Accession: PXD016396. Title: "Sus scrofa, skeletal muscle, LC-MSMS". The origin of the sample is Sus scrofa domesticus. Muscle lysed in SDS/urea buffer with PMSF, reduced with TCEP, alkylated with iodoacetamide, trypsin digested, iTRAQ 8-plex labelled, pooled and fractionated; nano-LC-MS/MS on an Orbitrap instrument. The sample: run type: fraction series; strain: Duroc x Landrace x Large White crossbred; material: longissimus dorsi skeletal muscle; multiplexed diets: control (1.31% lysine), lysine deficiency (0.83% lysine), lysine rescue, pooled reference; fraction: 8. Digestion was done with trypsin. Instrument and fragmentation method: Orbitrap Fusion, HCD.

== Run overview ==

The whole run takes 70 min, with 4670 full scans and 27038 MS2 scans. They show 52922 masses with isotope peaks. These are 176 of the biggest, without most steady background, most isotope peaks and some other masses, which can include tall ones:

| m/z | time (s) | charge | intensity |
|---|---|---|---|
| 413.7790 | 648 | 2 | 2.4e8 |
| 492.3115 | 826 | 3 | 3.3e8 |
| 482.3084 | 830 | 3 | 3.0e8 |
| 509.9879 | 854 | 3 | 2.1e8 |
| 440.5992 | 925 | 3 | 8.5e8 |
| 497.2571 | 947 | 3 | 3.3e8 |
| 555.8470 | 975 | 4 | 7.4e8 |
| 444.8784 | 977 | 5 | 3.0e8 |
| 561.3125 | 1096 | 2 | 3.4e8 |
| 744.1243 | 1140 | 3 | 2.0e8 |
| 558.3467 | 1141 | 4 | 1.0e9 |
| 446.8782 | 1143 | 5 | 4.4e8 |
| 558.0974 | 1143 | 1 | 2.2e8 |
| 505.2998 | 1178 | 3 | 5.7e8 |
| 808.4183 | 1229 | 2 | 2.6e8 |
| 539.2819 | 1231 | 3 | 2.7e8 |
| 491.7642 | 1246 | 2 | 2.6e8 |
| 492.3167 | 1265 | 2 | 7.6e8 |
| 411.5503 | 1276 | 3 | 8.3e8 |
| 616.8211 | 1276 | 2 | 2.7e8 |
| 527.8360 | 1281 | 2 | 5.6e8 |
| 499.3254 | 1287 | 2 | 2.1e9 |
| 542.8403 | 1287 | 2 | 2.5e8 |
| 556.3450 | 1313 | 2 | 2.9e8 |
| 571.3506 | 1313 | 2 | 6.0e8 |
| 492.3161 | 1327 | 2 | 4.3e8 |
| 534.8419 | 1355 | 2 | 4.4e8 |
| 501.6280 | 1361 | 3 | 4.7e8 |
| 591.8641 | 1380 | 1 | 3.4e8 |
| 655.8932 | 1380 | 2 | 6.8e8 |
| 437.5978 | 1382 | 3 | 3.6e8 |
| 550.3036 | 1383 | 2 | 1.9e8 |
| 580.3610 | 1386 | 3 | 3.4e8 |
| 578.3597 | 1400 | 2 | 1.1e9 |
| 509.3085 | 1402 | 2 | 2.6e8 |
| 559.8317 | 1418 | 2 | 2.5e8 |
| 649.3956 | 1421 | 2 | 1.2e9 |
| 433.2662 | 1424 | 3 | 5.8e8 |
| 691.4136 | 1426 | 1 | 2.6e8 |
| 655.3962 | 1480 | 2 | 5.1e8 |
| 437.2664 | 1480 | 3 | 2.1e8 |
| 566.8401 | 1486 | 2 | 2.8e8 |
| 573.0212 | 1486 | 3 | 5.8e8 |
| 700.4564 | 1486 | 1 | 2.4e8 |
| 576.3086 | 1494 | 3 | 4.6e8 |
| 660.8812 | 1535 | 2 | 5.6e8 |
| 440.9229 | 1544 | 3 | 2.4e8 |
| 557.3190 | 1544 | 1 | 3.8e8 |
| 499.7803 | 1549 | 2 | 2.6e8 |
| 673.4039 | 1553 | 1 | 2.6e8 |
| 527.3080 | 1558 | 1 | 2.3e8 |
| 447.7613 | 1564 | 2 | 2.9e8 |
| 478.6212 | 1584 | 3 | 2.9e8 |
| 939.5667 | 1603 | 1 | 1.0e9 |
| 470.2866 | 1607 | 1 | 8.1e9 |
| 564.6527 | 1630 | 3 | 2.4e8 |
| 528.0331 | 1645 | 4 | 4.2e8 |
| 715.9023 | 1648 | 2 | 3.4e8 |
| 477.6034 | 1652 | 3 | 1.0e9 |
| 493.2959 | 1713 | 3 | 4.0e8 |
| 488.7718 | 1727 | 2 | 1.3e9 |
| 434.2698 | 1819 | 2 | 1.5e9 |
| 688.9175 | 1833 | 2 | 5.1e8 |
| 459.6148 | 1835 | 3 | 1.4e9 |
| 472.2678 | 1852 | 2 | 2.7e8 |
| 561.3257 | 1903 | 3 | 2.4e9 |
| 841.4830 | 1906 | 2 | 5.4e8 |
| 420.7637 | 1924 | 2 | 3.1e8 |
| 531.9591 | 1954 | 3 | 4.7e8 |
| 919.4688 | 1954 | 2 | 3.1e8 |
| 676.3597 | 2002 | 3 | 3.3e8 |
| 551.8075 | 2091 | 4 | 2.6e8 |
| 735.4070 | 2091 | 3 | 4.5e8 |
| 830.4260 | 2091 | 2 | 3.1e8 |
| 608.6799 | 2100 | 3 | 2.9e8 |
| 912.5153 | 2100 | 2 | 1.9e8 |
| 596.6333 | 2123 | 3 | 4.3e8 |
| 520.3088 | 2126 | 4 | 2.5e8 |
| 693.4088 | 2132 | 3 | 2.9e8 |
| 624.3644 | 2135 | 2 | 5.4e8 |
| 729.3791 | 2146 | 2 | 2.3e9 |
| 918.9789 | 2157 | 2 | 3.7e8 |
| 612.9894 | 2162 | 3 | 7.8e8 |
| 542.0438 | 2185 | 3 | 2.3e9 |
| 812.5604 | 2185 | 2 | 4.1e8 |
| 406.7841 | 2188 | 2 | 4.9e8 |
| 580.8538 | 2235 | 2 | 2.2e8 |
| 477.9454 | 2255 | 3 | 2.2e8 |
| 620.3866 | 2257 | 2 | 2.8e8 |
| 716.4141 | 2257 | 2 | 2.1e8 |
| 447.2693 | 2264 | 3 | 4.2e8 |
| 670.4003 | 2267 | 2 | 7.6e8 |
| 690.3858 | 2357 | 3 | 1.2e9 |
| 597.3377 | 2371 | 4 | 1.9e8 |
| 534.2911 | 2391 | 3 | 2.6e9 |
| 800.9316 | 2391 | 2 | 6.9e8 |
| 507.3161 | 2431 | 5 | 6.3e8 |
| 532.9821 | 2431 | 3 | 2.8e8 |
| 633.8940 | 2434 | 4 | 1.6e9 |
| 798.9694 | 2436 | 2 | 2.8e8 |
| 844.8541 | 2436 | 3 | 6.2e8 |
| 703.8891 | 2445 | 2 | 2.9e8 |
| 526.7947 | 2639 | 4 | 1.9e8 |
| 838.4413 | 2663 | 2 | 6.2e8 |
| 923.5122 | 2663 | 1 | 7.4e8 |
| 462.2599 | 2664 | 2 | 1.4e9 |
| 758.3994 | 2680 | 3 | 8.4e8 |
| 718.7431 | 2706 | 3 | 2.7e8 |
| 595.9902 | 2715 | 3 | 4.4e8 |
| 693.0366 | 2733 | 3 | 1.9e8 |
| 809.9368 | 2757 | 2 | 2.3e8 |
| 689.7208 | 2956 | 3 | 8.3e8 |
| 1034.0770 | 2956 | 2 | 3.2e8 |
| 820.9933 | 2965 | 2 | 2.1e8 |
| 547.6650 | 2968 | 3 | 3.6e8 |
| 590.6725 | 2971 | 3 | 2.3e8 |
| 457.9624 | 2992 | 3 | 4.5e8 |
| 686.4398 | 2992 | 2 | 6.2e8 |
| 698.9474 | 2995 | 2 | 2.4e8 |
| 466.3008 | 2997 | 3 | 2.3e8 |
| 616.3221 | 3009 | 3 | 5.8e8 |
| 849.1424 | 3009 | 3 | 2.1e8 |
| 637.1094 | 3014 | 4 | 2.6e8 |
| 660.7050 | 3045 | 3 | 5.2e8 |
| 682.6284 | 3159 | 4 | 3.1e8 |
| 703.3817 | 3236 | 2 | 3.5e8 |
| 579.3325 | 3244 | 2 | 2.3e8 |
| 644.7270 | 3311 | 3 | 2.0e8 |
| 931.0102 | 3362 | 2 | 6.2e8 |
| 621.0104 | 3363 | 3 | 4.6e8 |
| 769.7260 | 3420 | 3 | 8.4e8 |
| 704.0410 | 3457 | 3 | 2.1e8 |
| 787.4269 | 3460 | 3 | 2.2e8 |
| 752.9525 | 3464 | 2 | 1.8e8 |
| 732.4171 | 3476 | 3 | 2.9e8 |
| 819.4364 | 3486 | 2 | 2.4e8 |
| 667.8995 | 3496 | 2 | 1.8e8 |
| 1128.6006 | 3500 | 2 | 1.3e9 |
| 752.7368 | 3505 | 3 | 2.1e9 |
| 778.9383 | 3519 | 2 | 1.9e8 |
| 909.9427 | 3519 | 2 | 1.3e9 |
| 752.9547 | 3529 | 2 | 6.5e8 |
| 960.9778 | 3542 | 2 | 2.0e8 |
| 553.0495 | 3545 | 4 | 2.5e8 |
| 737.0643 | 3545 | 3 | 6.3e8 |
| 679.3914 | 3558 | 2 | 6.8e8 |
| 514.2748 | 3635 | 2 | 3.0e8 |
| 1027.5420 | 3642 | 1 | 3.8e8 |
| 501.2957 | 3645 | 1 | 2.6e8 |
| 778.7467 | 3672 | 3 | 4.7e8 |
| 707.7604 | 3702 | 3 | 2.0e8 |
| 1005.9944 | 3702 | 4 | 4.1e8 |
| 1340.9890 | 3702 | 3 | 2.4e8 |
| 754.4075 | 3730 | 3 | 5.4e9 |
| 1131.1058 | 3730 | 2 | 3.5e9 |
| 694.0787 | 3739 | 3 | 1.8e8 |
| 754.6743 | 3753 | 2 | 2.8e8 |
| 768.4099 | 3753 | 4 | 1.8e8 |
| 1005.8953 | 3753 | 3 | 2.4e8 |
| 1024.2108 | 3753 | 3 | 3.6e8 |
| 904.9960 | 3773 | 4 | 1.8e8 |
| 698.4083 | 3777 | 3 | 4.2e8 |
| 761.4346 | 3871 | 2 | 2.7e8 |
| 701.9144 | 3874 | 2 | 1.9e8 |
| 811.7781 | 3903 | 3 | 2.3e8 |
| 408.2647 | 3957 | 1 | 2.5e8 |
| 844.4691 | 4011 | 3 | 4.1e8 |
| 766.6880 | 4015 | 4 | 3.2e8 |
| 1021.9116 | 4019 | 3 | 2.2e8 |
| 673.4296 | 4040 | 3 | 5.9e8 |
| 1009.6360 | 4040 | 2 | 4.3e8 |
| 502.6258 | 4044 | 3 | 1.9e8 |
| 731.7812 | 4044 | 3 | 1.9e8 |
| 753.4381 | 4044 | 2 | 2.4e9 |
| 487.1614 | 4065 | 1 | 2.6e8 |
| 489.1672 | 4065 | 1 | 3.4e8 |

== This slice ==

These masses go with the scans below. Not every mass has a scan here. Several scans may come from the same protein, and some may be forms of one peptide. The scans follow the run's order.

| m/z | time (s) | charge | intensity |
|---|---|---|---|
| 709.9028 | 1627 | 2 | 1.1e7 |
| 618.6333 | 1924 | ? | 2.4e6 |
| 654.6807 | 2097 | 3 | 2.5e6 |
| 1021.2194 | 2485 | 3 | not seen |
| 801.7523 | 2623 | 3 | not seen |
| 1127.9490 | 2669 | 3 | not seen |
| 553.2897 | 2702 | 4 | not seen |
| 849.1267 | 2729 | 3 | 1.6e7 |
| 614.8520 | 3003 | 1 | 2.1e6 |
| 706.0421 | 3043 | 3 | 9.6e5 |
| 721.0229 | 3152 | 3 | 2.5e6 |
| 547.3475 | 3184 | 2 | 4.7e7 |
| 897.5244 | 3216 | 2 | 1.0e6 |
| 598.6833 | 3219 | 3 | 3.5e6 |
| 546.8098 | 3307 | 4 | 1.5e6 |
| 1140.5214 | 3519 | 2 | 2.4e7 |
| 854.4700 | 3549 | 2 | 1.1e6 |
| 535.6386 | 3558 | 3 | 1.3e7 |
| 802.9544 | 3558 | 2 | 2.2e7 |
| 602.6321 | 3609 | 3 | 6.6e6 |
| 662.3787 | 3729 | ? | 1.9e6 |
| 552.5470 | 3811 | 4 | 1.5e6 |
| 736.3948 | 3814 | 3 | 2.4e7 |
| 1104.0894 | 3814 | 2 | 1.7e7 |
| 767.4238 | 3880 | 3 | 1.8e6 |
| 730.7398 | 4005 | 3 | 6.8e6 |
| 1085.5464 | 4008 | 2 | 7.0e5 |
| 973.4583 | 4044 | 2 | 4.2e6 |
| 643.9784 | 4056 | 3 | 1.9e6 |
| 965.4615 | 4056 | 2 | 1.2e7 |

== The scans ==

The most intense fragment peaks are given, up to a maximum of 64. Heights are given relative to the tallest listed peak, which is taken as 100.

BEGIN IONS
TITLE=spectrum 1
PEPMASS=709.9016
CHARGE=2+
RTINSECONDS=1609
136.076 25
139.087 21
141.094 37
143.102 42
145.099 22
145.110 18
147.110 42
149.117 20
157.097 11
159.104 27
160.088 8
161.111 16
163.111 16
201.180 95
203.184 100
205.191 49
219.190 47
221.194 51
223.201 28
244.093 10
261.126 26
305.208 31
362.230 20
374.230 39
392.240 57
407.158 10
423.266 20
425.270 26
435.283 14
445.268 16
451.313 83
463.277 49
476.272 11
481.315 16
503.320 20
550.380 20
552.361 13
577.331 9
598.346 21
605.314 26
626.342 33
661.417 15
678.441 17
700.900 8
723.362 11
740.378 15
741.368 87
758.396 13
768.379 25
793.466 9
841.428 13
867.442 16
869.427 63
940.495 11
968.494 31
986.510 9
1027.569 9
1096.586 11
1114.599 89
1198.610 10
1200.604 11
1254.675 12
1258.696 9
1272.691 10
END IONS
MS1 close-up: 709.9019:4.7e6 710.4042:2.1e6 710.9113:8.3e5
What each peak is: 136.076 [imm(Y)]; 392.240 [b1]; 435.283 [a2]; 445.268 [b2-18]; 451.313 [y1]; 463.277 [b2]; 550.380 [y2]; 598.346 [a3]; 626.342 [b3]; 661.417 [y3-17]; 678.441 [y3]; 700.900 [prec-18(2+)]; 723.362 [b4-18]; 741.368 [b4]; 793.466 [y4]; 841.428 [a5]; 869.427 [b5]; 940.495 [a6]; 968.494 [b6]; 1027.569 [y6]
Call: [iTRAQ8plex]-SAYDQVK[iTRAQ8plex]
How sure: high, 99%
Other contenders: none

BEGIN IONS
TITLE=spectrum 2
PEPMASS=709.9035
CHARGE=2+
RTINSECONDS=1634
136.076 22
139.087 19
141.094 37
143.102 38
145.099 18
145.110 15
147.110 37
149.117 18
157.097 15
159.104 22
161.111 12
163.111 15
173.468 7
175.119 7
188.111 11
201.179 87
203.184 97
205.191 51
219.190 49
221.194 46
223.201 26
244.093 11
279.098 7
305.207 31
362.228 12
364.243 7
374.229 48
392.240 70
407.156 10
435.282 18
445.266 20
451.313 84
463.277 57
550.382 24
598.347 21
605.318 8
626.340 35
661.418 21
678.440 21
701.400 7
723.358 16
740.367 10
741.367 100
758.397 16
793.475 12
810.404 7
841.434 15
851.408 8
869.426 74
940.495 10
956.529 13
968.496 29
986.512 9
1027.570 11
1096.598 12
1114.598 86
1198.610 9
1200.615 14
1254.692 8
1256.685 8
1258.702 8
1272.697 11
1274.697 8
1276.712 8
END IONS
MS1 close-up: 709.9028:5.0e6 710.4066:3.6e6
The same precursor as scan 1 and at about the same time. Recurring here: that scan's b4, b5, b6, y1, y2, y3, y4 and y6.
What each peak is: 136.076 [imm(Y)]; 244.093 [internal DQ]; 279.098 [internal YD]; 364.243 [a1]; 392.240 [b1]; 407.156 [internal YDQ]; 435.282 [a2]; 445.266 [b2-18]; 451.313 [y1]; 463.277 [b2]; 550.382 [y2]; 598.347 [a3]; 626.340 [b3]; 661.418 [y3-17]; 678.440 [y3]; 701.400 [prec-17(2+)]; 723.358 [b4-18]; 741.367 [b4]; 793.475 [y4]; 841.434 [a5]; 851.408 [b5-18]; 869.426 [b5]; 940.495 [a6]; 956.529 [y5]; 968.496 [b6]; 1027.570 [y6]
Call: [iTRAQ8plex]-SAYDQVK[iTRAQ8plex]
How sure: high, 99%
Other contenders: none

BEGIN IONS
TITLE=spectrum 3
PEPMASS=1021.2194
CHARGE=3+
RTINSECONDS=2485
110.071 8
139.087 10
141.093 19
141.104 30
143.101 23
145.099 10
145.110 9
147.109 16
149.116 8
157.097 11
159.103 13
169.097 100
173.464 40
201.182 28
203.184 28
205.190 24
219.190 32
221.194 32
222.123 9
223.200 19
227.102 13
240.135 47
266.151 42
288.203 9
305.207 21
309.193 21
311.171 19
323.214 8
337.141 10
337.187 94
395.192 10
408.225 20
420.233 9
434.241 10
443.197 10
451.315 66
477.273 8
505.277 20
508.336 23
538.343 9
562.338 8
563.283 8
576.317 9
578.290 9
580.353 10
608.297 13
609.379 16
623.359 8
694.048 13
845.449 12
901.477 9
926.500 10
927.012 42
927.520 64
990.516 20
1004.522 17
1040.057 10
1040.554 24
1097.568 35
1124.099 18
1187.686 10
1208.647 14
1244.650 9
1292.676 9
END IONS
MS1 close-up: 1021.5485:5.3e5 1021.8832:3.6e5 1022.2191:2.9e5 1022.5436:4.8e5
What each peak is: 222.123 [b3-18]; 240.135 [b3]; 311.171 [b4]; 337.187 [internal APAP]; 395.192 [internal PAPE]; 408.225 [b5]; 451.315 [y1]; 505.277 [internal PAPAPA]; 538.343 [y2]; 563.283 [internal PAPAPE]; 576.317 [b7]; 609.379 [y3]; 927.012 [y11(2+)]; 927.520 [y11(2+) iso1]; 1040.057 [y13(2+)]; 1040.554 [y13(2+) iso1]; 1097.568 [y7]; 1124.099 [y15(2+)]
Call: AAPAPAPAPAPAPEPPK[iTRAQ8plex]EPEFDASK[iTRAQ8plex]
How sure: fairly high, 90%
Other contenders: none

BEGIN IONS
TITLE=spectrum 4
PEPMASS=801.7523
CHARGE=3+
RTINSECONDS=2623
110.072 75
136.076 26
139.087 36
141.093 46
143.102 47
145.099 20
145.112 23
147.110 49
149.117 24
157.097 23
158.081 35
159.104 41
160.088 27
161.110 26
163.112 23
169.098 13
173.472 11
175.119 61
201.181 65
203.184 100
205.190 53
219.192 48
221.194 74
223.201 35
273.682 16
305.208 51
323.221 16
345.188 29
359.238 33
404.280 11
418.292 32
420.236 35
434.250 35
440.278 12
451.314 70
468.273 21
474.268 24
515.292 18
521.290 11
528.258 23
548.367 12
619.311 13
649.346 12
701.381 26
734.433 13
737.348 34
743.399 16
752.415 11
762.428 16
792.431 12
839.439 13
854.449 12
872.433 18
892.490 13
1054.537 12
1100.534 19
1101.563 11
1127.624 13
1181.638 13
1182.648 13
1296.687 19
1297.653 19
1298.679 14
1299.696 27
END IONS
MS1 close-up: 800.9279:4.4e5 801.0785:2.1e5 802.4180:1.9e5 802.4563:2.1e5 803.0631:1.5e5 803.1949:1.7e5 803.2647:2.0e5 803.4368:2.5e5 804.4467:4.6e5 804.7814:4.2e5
What each peak is: nothing assigned
Call: not identified

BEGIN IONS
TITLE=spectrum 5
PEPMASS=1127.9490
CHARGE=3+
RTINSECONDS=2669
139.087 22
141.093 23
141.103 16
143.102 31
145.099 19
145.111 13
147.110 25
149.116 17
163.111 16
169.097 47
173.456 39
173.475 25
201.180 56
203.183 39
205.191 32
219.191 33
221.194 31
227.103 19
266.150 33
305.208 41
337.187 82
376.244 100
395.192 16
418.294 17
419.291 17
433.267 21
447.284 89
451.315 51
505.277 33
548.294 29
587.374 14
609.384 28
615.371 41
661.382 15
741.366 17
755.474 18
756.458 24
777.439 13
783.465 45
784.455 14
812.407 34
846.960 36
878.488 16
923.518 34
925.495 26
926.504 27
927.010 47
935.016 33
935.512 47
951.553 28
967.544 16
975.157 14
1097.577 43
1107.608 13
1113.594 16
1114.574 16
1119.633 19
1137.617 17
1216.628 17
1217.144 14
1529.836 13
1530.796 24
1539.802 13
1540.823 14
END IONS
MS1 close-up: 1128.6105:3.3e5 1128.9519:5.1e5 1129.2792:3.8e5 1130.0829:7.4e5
What each peak is: 266.150 [internal PAP]; 305.208 [whole tag]; 337.187 [internal APAP]; 376.244 [b1]; 419.291 [a2]; 447.284 [b2]; 451.315 [y1]; 505.277 [internal PAPAPA]; 609.384 [y3]; 615.371 [b4]; 783.465 [b6]; 878.488 [y10(2+)]; 927.010 [y11(2+)]; 951.553 [b8]; 1097.577 [y7]; 1119.633 [b10]; 1529.836 [b14]
Call: [iTRAQ8plex]-AAPAPAPAPAPAP[Oxidation]EPPK[iTRAQ8plex]EPEFDASK[iTRAQ8plex]
How sure: very low, 15%
Other contenders: [iTRAQ8plex]-AAPAPAPAPAP[Oxidation]APEPPK[iTRAQ8plex]EPEFDASK[iTRAQ8plex], very low, 15%; none of these, medium, 70%
The site of the modification is ambiguous.

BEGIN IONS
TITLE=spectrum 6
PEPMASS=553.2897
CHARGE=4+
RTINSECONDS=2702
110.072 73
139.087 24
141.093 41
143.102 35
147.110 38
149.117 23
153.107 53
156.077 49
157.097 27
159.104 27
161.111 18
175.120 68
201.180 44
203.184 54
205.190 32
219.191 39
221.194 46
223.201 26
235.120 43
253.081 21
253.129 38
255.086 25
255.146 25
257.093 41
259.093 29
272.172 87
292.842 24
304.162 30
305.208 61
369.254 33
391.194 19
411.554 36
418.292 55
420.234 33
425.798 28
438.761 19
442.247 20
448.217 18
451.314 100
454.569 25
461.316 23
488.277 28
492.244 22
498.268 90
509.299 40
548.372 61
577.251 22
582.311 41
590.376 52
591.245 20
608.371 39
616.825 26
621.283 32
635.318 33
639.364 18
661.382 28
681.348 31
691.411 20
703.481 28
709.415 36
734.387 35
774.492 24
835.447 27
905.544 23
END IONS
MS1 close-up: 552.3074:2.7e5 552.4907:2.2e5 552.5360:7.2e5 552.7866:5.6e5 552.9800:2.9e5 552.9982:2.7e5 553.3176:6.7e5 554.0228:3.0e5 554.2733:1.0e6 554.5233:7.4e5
What each peak is: nothing assigned
Call: no reliable match

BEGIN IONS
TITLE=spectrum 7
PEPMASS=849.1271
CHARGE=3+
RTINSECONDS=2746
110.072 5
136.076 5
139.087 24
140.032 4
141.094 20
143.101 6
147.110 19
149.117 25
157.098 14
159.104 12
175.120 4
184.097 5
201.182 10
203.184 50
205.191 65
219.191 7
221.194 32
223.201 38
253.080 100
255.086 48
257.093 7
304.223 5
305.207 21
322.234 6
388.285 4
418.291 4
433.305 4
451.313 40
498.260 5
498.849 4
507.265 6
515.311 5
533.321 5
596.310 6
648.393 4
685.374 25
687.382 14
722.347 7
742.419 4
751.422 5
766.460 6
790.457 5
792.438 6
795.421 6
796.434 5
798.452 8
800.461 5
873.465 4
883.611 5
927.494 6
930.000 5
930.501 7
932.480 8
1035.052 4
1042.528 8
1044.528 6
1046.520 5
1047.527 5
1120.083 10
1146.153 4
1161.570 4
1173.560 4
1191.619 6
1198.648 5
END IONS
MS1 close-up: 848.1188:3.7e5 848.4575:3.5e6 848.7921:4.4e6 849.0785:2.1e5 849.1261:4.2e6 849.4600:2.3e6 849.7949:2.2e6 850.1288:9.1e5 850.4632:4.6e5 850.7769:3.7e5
What each peak is: 110.072 [imm(H)]; 418.291 [b1]; 433.305 [y1-18]; 451.313 [y1]; 498.260 [b6-18(2+)]; 507.265 [b6(2+)]; 790.457 [y4-18]; 796.434 [b13-17(2+)]; 798.452 [b4]; 1191.619 [b8-18]
Call: [iTRAQ8plex]-LHQDQSPVGGLTAEDIEK[iTRAQ8plex]
How sure: very low, 25%
Other contenders: none of these, medium, 75%

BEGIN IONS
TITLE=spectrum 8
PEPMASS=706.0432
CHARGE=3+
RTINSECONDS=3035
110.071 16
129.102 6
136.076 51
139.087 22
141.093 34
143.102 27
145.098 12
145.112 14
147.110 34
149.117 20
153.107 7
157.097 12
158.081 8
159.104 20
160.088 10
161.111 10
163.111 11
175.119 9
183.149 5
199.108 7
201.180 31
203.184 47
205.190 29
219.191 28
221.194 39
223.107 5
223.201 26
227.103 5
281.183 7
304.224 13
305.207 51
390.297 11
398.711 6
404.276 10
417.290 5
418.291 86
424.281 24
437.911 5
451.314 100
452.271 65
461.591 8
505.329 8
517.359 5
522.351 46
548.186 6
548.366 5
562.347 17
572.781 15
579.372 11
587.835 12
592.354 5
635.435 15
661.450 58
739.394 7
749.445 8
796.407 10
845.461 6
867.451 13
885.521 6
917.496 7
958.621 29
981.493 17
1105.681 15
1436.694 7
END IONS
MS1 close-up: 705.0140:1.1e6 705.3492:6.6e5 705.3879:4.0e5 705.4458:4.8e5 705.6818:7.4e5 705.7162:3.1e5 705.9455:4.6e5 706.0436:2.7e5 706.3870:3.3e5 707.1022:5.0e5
What each peak is: nothing assigned
Call: unidentified

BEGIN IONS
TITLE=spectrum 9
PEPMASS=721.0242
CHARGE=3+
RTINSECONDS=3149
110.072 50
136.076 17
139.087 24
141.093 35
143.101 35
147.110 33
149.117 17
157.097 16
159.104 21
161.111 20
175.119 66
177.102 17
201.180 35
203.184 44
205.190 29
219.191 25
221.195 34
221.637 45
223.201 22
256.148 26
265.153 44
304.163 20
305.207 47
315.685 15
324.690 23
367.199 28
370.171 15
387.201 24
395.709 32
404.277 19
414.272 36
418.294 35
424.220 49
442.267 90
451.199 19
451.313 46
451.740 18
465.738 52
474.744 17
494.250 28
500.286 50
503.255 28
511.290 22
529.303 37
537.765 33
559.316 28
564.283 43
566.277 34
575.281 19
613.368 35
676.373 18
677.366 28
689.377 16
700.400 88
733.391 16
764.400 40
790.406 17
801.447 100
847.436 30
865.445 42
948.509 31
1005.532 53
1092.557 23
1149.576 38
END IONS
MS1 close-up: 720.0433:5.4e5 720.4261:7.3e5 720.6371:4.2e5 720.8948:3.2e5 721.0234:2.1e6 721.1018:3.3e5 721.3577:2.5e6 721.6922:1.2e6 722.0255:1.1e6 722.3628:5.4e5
What each peak is: 110.072 [imm(H)]; 175.119 [y1]; 221.637 [b1(2+)]; 256.148 [b2-18(2+)]; 265.153 [b2(2+)]; 304.163 [y2]; 367.199 [b4(2+)]; 387.201 [y3-64]; 395.709 [b5(2+)]; 414.272 [a1]; 424.220 [b6(2+)]; 442.267 [b1]; 451.199 [y3]; 465.738 [b7-18(2+)]; 474.744 [b7(2+)]; 494.250 [b8-18(2+)]; 500.286 [y4-64]; 503.255 [b8(2+)]; 511.290 [b2-18]; 529.303 [b2]; 537.765 [b9-18(2+)]; 564.283 [y4]; 566.277 [b10-18(2+)]; 575.281 [b10(2+)]; 613.368 [y5-64]; 676.373 [b3]; 677.366 [y5]; 700.400 [y6-64]; 733.391 [b4]; 764.400 [y6]; 790.406 [b5]; 801.447 [y7-64]; 847.436 [b6]; 865.445 [y7]; 948.509 [y8-64]; 1005.532 [y9-64]; 1092.557 [b9]; 1149.576 [b10]
Call: [iTRAQ8plex]-HSFGGGTGSGFTSLLM[Oxidation]ER
How sure: high, 99%
Other contenders: none

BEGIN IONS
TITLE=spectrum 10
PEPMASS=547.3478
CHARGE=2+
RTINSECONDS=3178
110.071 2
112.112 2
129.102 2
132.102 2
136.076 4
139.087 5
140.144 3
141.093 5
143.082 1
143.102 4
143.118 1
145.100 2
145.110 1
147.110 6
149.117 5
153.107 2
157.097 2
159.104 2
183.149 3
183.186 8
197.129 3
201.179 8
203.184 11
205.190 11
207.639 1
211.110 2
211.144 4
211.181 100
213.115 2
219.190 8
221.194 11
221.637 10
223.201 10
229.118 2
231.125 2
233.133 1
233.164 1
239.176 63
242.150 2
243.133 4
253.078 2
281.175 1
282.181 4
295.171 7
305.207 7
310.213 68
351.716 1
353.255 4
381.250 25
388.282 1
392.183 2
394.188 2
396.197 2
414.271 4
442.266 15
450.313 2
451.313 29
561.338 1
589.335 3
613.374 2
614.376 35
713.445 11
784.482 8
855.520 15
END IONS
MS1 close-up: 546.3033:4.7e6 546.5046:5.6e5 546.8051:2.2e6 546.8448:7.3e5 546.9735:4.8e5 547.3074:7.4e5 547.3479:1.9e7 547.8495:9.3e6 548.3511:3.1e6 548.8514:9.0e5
What each peak is: nothing assigned
Call: unknown

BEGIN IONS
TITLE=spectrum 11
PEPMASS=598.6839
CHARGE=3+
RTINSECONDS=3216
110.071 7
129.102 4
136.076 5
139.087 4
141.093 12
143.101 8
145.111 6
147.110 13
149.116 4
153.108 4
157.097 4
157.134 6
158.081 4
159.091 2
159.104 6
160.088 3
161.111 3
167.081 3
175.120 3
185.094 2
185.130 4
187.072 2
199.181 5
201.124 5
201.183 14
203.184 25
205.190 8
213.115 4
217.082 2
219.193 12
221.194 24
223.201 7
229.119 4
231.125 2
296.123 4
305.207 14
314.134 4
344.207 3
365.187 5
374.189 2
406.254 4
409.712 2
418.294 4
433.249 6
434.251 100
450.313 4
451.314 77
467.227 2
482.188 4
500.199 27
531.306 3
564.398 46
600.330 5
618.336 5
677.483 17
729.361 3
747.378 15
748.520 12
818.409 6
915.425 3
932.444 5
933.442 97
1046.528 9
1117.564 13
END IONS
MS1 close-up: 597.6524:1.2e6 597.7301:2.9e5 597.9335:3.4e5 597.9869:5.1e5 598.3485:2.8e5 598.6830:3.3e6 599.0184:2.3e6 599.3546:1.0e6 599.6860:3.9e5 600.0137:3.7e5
What each peak is: 187.072 [internal AD]; 201.124 [internal DI-28]; 217.082 [internal SE]; 229.119 [internal DI]; 296.123 [internal PSE-18]; 314.134 [internal PSE]; 406.254 [a1]; 434.251 [b1]; 451.314 [y1]; 500.199 [internal PSEAD]; 531.306 [b2]; 564.398 [y2]; 600.330 [b3-18]; 618.336 [b3]; 677.483 [y3]; 729.361 [b4-18]; 747.378 [b4]; 748.520 [y4]; 818.409 [b5]; 915.425 [b6-18]; 933.442 [b6]; 1046.528 [b7]; 1117.564 [b8]
Call: [iTRAQ8plex]-EPSEADIALLK[iTRAQ8plex]
How sure: high, 99%
Other contenders: none

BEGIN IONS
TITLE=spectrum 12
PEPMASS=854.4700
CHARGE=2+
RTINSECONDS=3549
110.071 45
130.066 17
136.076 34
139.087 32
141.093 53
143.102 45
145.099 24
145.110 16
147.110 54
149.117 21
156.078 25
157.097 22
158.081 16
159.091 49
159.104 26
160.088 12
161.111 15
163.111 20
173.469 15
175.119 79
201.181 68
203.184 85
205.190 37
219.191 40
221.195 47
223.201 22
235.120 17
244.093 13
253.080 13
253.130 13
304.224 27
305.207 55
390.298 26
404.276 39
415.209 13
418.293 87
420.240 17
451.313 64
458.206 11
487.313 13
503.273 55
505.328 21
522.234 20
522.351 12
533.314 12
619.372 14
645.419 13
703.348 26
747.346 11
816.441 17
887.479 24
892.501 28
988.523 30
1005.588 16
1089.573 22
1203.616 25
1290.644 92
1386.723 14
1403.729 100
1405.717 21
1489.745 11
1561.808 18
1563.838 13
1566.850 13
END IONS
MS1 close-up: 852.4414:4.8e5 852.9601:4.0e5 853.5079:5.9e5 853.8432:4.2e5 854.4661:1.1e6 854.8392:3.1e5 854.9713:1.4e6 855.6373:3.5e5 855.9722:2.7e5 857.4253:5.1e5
What each peak is: 159.091 [imm(W)]; 175.119 [y1]; 390.298 [a1]; 415.209 [y3-17]; 418.293 [b1]; 458.206 [internal AEAW]; 487.313 [b2-18]; 503.273 [y4]; 505.328 [b2]; 619.372 [b3]; 703.348 [y6]; 816.441 [y7]; 887.479 [y8]; 892.501 [b6]; 988.523 [y9]; 1005.588 [b7]; 1089.573 [y10]; 1203.616 [y11]; 1290.644 [y12]
Call: [iTRAQ8plex]-LSNTTAIAEAWAR
How sure: high, 99%
Other contenders: none

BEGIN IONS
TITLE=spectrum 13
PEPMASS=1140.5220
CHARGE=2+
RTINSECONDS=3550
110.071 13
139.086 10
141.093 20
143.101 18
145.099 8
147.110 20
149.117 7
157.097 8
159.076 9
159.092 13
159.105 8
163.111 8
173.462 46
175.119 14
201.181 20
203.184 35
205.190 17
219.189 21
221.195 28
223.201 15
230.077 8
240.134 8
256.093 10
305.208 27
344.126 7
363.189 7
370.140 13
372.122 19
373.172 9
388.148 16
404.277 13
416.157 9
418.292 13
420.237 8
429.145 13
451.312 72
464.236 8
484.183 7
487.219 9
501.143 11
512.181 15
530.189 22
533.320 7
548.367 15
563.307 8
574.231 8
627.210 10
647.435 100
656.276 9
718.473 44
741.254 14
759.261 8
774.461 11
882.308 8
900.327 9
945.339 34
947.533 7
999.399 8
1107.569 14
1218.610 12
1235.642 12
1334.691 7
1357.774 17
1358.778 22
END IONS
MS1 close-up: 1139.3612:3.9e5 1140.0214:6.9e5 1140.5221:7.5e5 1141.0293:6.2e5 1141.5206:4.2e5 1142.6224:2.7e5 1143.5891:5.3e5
What each peak is: nothing assigned
Call: none found

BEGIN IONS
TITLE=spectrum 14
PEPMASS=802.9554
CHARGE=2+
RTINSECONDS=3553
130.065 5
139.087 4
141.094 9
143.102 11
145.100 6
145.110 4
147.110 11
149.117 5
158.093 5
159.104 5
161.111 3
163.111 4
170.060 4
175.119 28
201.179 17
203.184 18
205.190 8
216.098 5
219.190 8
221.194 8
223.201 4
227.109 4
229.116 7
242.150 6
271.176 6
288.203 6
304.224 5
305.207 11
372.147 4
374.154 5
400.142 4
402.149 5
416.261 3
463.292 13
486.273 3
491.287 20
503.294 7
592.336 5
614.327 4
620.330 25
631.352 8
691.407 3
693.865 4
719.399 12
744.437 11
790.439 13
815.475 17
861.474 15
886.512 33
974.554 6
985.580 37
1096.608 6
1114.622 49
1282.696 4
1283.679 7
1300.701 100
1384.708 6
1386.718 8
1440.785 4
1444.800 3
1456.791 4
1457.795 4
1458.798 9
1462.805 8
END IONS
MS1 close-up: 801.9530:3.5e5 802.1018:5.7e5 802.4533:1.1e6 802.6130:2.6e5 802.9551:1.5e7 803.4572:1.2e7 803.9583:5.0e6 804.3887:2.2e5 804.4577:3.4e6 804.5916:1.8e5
What each peak is: 158.093 [y1-17]; 175.119 [y1]; 216.098 [internal QS]; 229.116 [internal EV]; 242.150 [internal LQ]; 271.176 [y2-17]; 288.203 [y2]; 416.261 [y3]; 463.292 [a1]; 503.294 [y4]; 592.336 [a2]; 614.327 [y5-17]; 620.330 [b2]; 631.352 [y5]; 691.407 [a3]; 719.399 [b3]; 744.437 [y6]; 790.439 [b4]; 815.475 [y7]; 861.474 [b5]; 886.512 [y8]; 974.554 [b6]; 985.580 [y9]; 1096.608 [y10-18]; 1114.622 [y10]
Call: [iTRAQ8plex]-WEVAALQSQLR
How sure: high, 99%
Other contenders: none

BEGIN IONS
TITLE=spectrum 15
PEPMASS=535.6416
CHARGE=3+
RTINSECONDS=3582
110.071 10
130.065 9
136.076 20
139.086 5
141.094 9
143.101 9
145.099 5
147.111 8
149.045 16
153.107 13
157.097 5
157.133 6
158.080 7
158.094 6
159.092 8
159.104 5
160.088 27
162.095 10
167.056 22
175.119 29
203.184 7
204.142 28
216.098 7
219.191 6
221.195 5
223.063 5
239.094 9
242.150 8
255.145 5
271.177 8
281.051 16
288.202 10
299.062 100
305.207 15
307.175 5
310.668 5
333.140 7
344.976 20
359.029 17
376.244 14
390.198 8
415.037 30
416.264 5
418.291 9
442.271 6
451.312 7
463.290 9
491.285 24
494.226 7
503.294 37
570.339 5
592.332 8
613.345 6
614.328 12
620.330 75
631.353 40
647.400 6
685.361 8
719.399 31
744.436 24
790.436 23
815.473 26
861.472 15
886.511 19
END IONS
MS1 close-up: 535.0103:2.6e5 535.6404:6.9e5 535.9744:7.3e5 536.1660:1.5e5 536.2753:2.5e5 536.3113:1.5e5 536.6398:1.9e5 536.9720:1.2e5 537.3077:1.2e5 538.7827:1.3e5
The same neutral mass as scan 14, in a different charge state and at about the same time. The peaks in common include scan 14's y1, y2, y3, y4, y5, y6, y7 and y8.
What each peak is: 158.094 [y1-17]; 159.092 [imm(W)]; 175.119 [y1]; 216.098 [internal QS]; 242.150 [internal LQ]; 271.177 [y2-17]; 288.202 [y2]; 307.175 [y5-18(2+)]; 416.264 [y3]; 463.290 [a1]; 491.285 [b1]; 503.294 [y4]; 592.332 [a2]; 613.345 [y5-18]; 614.328 [y5-17]; 620.330 [b2]; 631.353 [y5]; 719.399 [b3]; 744.436 [y6]; 790.436 [b4]; 815.473 [y7]; 861.472 [b5]; 886.511 [y8]
Call: [iTRAQ8plex]-WEVAALQSQLR
How sure: high, 99%
Other contenders: none

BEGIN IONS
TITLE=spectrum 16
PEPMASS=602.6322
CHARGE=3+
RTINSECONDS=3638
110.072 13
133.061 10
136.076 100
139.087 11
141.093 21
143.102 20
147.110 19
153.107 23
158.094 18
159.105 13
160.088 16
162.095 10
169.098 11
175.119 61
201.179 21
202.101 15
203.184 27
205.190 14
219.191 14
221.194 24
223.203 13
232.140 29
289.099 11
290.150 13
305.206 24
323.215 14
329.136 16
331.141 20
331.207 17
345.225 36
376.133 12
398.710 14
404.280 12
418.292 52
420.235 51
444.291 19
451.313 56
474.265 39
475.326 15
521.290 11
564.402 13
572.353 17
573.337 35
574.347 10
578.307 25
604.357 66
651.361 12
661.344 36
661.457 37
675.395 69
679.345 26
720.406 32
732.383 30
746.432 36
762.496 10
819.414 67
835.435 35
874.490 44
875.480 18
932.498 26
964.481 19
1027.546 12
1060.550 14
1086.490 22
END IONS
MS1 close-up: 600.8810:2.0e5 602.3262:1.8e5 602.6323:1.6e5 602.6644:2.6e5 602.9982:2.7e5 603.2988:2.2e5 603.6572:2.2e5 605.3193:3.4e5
What each peak is: 136.076 [imm(Y)]; 158.094 [y1-17]; 175.119 [y1]; 345.225 [y3]; 420.235 [b1]; 474.265 [y4]; 521.290 [b2]; 573.337 [y5]; 578.307 [b3]; 651.361 [a4]; 661.344 [b4-18]; 679.345 [b4]; 720.406 [y6]; 835.435 [y7]; 964.481 [y8]; 1086.490 [b7]
Call: [iTRAQ8plex]-DTGTYEDFVEGLR
How sure: high, 99%
Other contenders: none

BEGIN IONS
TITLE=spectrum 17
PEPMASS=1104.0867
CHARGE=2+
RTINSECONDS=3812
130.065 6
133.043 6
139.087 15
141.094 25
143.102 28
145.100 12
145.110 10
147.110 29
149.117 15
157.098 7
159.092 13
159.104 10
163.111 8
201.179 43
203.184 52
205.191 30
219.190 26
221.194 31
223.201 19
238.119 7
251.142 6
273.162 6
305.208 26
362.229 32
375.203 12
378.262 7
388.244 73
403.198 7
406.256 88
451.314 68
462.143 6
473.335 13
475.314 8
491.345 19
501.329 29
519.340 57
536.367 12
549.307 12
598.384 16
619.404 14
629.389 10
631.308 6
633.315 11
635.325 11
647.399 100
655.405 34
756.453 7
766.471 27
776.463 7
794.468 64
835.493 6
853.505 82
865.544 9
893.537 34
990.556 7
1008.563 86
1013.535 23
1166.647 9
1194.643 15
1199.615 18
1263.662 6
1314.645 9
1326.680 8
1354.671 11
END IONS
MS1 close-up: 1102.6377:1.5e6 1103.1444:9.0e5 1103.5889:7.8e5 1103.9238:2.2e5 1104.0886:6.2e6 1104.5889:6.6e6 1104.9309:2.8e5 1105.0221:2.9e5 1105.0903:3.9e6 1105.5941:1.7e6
What each peak is: 133.043 [imm(C(cam))]; 159.092 [imm(W)]; 375.203 [internal QFV]; 378.262 [a1]; 403.198 [internal PTGF]; 406.256 [b1]; 451.314 [y1]; 462.143 [internal DWC[Carbamidomethyl]]; 491.345 [a2]; 501.329 [b2-18]; 519.340 [b2]; 598.384 [y2]; 619.404 [a3]; 629.389 [b3-18]; 647.399 [b3]; 655.405 [y3]; 756.453 [y4]; 766.471 [a4]; 776.463 [b4-18]; 794.468 [b4]; 835.493 [y5-18]; 853.505 [y5]; 865.544 [a5]; 893.537 [b5]; 990.556 [b6-18]; 1008.563 [b6]; 1013.535 [y6]; 1166.647 [a7]; 1194.643 [b7]; 1199.615 [y7]; 1314.645 [y8]; 1326.680 [a8]; 1354.671 [b8]
Call: [iTRAQ8plex]-TIQFVDWC[Carbamidomethyl]PTGFK[iTRAQ8plex]
How sure: high, 99%
Other contenders: none

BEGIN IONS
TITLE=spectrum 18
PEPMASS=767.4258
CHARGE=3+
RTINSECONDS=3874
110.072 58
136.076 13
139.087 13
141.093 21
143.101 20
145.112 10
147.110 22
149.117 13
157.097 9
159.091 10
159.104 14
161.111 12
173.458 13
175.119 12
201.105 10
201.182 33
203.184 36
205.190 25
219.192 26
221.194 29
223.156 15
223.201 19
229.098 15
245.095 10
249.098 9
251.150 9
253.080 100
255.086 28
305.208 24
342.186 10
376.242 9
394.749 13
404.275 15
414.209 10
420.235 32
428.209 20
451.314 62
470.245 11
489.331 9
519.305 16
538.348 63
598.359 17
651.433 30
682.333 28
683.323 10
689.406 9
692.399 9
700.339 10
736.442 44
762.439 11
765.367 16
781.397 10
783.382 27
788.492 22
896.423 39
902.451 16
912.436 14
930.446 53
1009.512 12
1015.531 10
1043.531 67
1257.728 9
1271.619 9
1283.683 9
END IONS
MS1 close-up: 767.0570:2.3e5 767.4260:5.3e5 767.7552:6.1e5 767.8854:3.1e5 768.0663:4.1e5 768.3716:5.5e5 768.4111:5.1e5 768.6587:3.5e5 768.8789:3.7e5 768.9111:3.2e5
What each peak is: 110.072 [imm(H)]; 342.186 [internal LPM]; 394.749 [y4(2+)]; 420.235 [b1]; 451.314 [y1]; 470.245 [internal PMLQ]; 538.348 [y2]; 651.433 [y3]; 682.333 [b3]; 765.367 [b4-18]; 783.382 [b4]; 788.492 [y4]; 902.451 [a5]; 912.436 [b5-18]; 930.446 [b5]; 1015.531 [a6]; 1043.531 [b6]; 1257.728 [y8]; 1271.619 [b8]
Call: [iTRAQ8plex]-DFDTFLPMLQHISK[iTRAQ8plex]
How sure: high, 99%
Other contenders: none

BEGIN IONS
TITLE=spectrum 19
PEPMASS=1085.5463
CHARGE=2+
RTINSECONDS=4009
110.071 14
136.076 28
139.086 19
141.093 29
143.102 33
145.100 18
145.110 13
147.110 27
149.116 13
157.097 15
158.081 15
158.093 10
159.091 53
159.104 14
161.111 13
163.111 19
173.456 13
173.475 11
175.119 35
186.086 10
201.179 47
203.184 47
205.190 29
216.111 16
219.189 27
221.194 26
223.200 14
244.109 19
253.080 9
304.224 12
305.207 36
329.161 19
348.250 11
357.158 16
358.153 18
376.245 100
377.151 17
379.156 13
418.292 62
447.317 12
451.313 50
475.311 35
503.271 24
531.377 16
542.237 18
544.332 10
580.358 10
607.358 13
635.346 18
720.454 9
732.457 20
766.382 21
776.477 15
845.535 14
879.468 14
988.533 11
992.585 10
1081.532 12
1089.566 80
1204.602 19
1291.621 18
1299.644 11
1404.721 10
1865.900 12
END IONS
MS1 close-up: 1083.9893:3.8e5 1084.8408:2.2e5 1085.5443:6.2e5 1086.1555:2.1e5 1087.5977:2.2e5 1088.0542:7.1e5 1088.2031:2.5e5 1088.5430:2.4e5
Against scan 12, this peptide measures about 462.15 Da heavier. Recurring here: scan 12's y1, y4, y9 and y10. Moved by the same mass: that scan's b3 to 1081.532 (b7 here).
What each peak is: 158.093 [y1-17]; 159.091 [imm(W)]; 175.119 [y1]; 329.161 [internal AWA]; 348.250 [a1]; 376.245 [b1]; 447.317 [a2]; 475.311 [b2]; 503.271 [y4]; 607.358 [a3]; 635.346 [b3]; 766.382 [b4]; 879.468 [b5]; 988.533 [y9]; 1081.532 [b7]; 1089.566 [y10]; 1204.602 [y11]; 1291.621 [y12]; 1404.721 [y13]
Call: [iTRAQ8plex]-AVC[Carbamidomethyl]MLSN[Deamidated]TTAIAEAWAR
How sure: high, 99%
Other contenders: none

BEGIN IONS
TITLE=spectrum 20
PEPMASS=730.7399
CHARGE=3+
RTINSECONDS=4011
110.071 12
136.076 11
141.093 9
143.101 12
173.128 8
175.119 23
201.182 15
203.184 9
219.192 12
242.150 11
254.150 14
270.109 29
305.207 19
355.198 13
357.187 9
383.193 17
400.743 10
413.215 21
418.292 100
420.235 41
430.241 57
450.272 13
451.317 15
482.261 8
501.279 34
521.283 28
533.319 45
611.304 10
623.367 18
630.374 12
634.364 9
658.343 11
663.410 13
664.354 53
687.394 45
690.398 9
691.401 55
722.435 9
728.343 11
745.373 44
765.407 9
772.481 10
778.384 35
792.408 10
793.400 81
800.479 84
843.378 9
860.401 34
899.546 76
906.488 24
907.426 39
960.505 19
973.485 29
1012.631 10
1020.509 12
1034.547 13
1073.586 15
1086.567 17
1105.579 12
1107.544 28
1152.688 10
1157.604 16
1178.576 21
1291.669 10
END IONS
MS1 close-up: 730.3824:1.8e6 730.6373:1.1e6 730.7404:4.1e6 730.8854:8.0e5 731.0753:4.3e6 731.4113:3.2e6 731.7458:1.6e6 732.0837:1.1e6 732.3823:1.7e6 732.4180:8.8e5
What each peak is: 136.076 [imm(Y)]; 175.119 [y1]; 270.109 [internal PN[Deamidated]G]; 383.193 [internal PN[Deamidated]GL]; 413.215 [y4-17]; 418.292 [b1]; 430.241 [y4]; 482.261 [internal PN[Deamidated]GLV]; 501.279 [y5]; 630.374 [b3]; 687.394 [b4]; 772.481 [a5]; 778.384 [y7]; 800.479 [b5]; 899.546 [b6]; 907.426 [y8]; 1012.631 [b7]; 1020.509 [y9]; 1107.544 [y10]; 1152.688 [b9-18]; 1178.576 [y11]; 1291.669 [y12]
Call: [iTRAQ8plex]-LPN[Deamidated]GLVIASLENYAPASR
How sure: fairly high, 95%
Other contenders: none

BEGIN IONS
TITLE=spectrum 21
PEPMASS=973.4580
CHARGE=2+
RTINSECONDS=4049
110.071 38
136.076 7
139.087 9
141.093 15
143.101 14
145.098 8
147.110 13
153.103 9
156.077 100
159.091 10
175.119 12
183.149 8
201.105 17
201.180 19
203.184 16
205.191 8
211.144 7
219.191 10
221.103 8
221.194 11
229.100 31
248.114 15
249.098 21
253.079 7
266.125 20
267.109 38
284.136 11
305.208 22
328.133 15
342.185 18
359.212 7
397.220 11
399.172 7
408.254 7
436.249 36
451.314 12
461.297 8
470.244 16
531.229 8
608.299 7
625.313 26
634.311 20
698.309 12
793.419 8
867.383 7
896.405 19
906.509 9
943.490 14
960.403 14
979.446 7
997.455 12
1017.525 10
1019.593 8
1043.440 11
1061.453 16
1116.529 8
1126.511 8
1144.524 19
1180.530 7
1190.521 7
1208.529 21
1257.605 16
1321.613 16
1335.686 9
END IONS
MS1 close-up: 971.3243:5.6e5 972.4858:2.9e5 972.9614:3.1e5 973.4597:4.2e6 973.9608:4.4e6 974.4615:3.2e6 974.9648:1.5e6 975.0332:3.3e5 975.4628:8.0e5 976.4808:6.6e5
What each peak is: 110.071 [imm(H)]; 156.077 [y1]; 266.125 [y2-18]; 267.109 [y2-17]; 284.136 [y2]; 342.185 [internal LPM]; 397.220 [y3]; 408.254 [a1]; 436.249 [b1]; 470.244 [internal PMLQ]; 625.313 [y5]; 698.309 [b3]; 960.403 [b5]; 997.455 [b6-64]; 1043.440 [b6-18]; 1061.453 [b6]; 1144.524 [b7-64]; 1180.530 [a7]; 1190.521 [b7-18]; 1208.529 [b7]; 1257.605 [b8-64]; 1321.613 [b8]
Call: [iTRAQ8plex]-MM[Oxidation]DFDTFLPMLQH
How sure: fairly high, 90%
Other contenders: [iTRAQ8plex]-M[Oxidation]MDFDTFLPMLQH, very low, 5%
The site of the modification is ambiguous.

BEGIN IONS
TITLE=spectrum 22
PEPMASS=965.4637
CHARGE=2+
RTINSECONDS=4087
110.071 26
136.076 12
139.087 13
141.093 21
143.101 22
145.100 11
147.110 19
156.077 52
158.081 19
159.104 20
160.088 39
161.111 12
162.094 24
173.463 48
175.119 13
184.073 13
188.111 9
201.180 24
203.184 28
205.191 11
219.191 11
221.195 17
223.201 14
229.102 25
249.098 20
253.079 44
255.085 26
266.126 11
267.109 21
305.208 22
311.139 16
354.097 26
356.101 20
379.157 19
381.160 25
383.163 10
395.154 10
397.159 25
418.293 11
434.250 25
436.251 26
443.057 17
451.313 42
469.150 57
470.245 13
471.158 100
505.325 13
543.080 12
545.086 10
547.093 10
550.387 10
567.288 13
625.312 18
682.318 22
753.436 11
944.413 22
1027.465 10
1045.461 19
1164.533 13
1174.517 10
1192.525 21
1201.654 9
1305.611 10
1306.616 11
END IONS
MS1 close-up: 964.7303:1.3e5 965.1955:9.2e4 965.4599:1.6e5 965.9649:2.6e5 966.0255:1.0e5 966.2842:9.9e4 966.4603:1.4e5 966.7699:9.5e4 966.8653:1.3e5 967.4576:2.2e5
Compared with scan 21, the neutral mass is about 15.99 Da lighter. Recurring here: that scan's b1, y1 and y5. Shifted by that mass: scan 21's b3 to 682.318, b5 to 944.413, b6 to 1045.461, b7 to 1192.525, b8 to 1305.611.
What each peak is: 110.071 [imm(H)]; 156.077 [y1]; 266.126 [y2-18]; 267.109 [y2-17]; 436.251 [b1]; 470.245 [internal PMLQ]; 567.288 [b2]; 625.312 [y5]; 682.318 [b3]; 944.413 [b5]; 1045.461 [b6]; 1164.533 [a7]; 1174.517 [b7-18]; 1192.525 [b7]; 1305.611 [b8]; 1306.616 [b8 iso1]
Call: [iTRAQ8plex]-MMDFDTFLPMLQH
How sure: high, 99%
Other contenders: none

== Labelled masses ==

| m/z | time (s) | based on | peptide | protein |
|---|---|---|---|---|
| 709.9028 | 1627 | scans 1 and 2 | [iTRAQ8plex]-SAYDQVK[iTRAQ8plex] | Cytochrome b-c1 complex subunit 2, mitochondrial (A0A480ZC83) |
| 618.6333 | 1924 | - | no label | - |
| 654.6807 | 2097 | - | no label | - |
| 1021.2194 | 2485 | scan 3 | AAPAPAPAPAPAPEPPK[iTRAQ8plex]EPEFDASK[iTRAQ8plex] | MYL3 |
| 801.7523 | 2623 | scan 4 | no label | - |
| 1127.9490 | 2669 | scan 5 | [iTRAQ8plex]-AAPAPAPAPAPAP[Oxidation]EPPK[iTRAQ8plex]EPEFDASK[iTRAQ8plex] (only a guess) | MYL3, if the peptide is right |
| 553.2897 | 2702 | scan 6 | no label | - |
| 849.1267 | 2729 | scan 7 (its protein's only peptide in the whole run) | [iTRAQ8plex]-LHQDQSPVGGLTAEDIEK[iTRAQ8plex] (only a guess) | COQ8A, if the peptide is right (rests on one peptide) |
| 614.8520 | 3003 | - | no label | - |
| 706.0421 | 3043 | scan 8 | no label | - |
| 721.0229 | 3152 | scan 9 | [iTRAQ8plex]-HSFGGGTGSGFTSLLM[Oxidation]ER | TUBA1A (or a close relative) |
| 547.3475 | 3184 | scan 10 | no label | - |
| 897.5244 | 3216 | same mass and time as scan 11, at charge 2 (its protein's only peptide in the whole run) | [iTRAQ8plex]-EPSEADIALLK[iTRAQ8plex] | PLG (rests on one peptide) |
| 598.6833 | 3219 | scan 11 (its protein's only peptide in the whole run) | [iTRAQ8plex]-EPSEADIALLK[iTRAQ8plex] | PLG (rests on one peptide) |
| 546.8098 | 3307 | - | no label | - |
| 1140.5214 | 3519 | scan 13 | no label | - |
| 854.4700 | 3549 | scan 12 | [iTRAQ8plex]-LSNTTAIAEAWAR | TUBA1A (or a close relative) |
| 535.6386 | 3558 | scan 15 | [iTRAQ8plex]-WEVAALQSQLR | Cytochrome b-c1 complex subunit 2, mitochondrial (A0A480ZC83) |
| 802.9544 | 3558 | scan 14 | [iTRAQ8plex]-WEVAALQSQLR | Cytochrome b-c1 complex subunit 2, mitochondrial (A0A480ZC83) |
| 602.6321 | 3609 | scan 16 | [iTRAQ8plex]-DTGTYEDFVEGLR | MYL3 |
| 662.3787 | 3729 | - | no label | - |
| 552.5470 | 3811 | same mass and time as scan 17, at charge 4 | [iTRAQ8plex]-TIQFVDWC[Carbamidomethyl]PTGFK[iTRAQ8plex] | TUBA1A |
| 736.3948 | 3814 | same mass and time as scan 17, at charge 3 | [iTRAQ8plex]-TIQFVDWC[Carbamidomethyl]PTGFK[iTRAQ8plex] | TUBA1A |
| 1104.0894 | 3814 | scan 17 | [iTRAQ8plex]-TIQFVDWC[Carbamidomethyl]PTGFK[iTRAQ8plex] | TUBA1A |
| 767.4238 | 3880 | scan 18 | [iTRAQ8plex]-DFDTFLPMLQHISK[iTRAQ8plex] | MYL3 |
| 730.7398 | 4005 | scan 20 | [iTRAQ8plex]-LPN[Deamidated]GLVIASLENYAPASR | Cytochrome b-c1 complex subunit 2, mitochondrial (A0A480ZC83) |
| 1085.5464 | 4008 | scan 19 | [iTRAQ8plex]-AVC[Carbamidomethyl]MLSN[Deamidated]TTAIAEAWAR | TUBA1A (or a close relative) |
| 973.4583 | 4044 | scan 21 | [iTRAQ8plex]-MM[Oxidation]DFDTFLPMLQH (site uncertain) | MYL3 |
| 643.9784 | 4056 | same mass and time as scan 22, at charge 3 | [iTRAQ8plex]-MMDFDTFLPMLQH | MYL3 |
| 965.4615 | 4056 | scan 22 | [iTRAQ8plex]-MMDFDTFLPMLQH | MYL3 |

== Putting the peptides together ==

- Scans 1, 2, 14, 15 and 20: 3 peptides of Cytochrome b-c1 complex subunit 2, mitochondrial (A0A480ZC83). These scans cover residues 46-63, 152-162 and 356-362 of its 456 residues.
- Scans 3, 16, 18, 21 and 22: 4 peptides of Myosin light chain 3 (MYL3, A0A8D1E7N7). These scans cover residues 60-84, 151-166 and 169-181 of its 238 residues. Scan 5 may belong here too.
- Scans 9, 12, 17 and 19: 4 peptides of Tubulin alpha-1A chain (TUBA1A, P02550). These scans cover residues 139-156, 340-352 and 374-390 of its 451 residues. 3 of the peptides could also come from a close relative.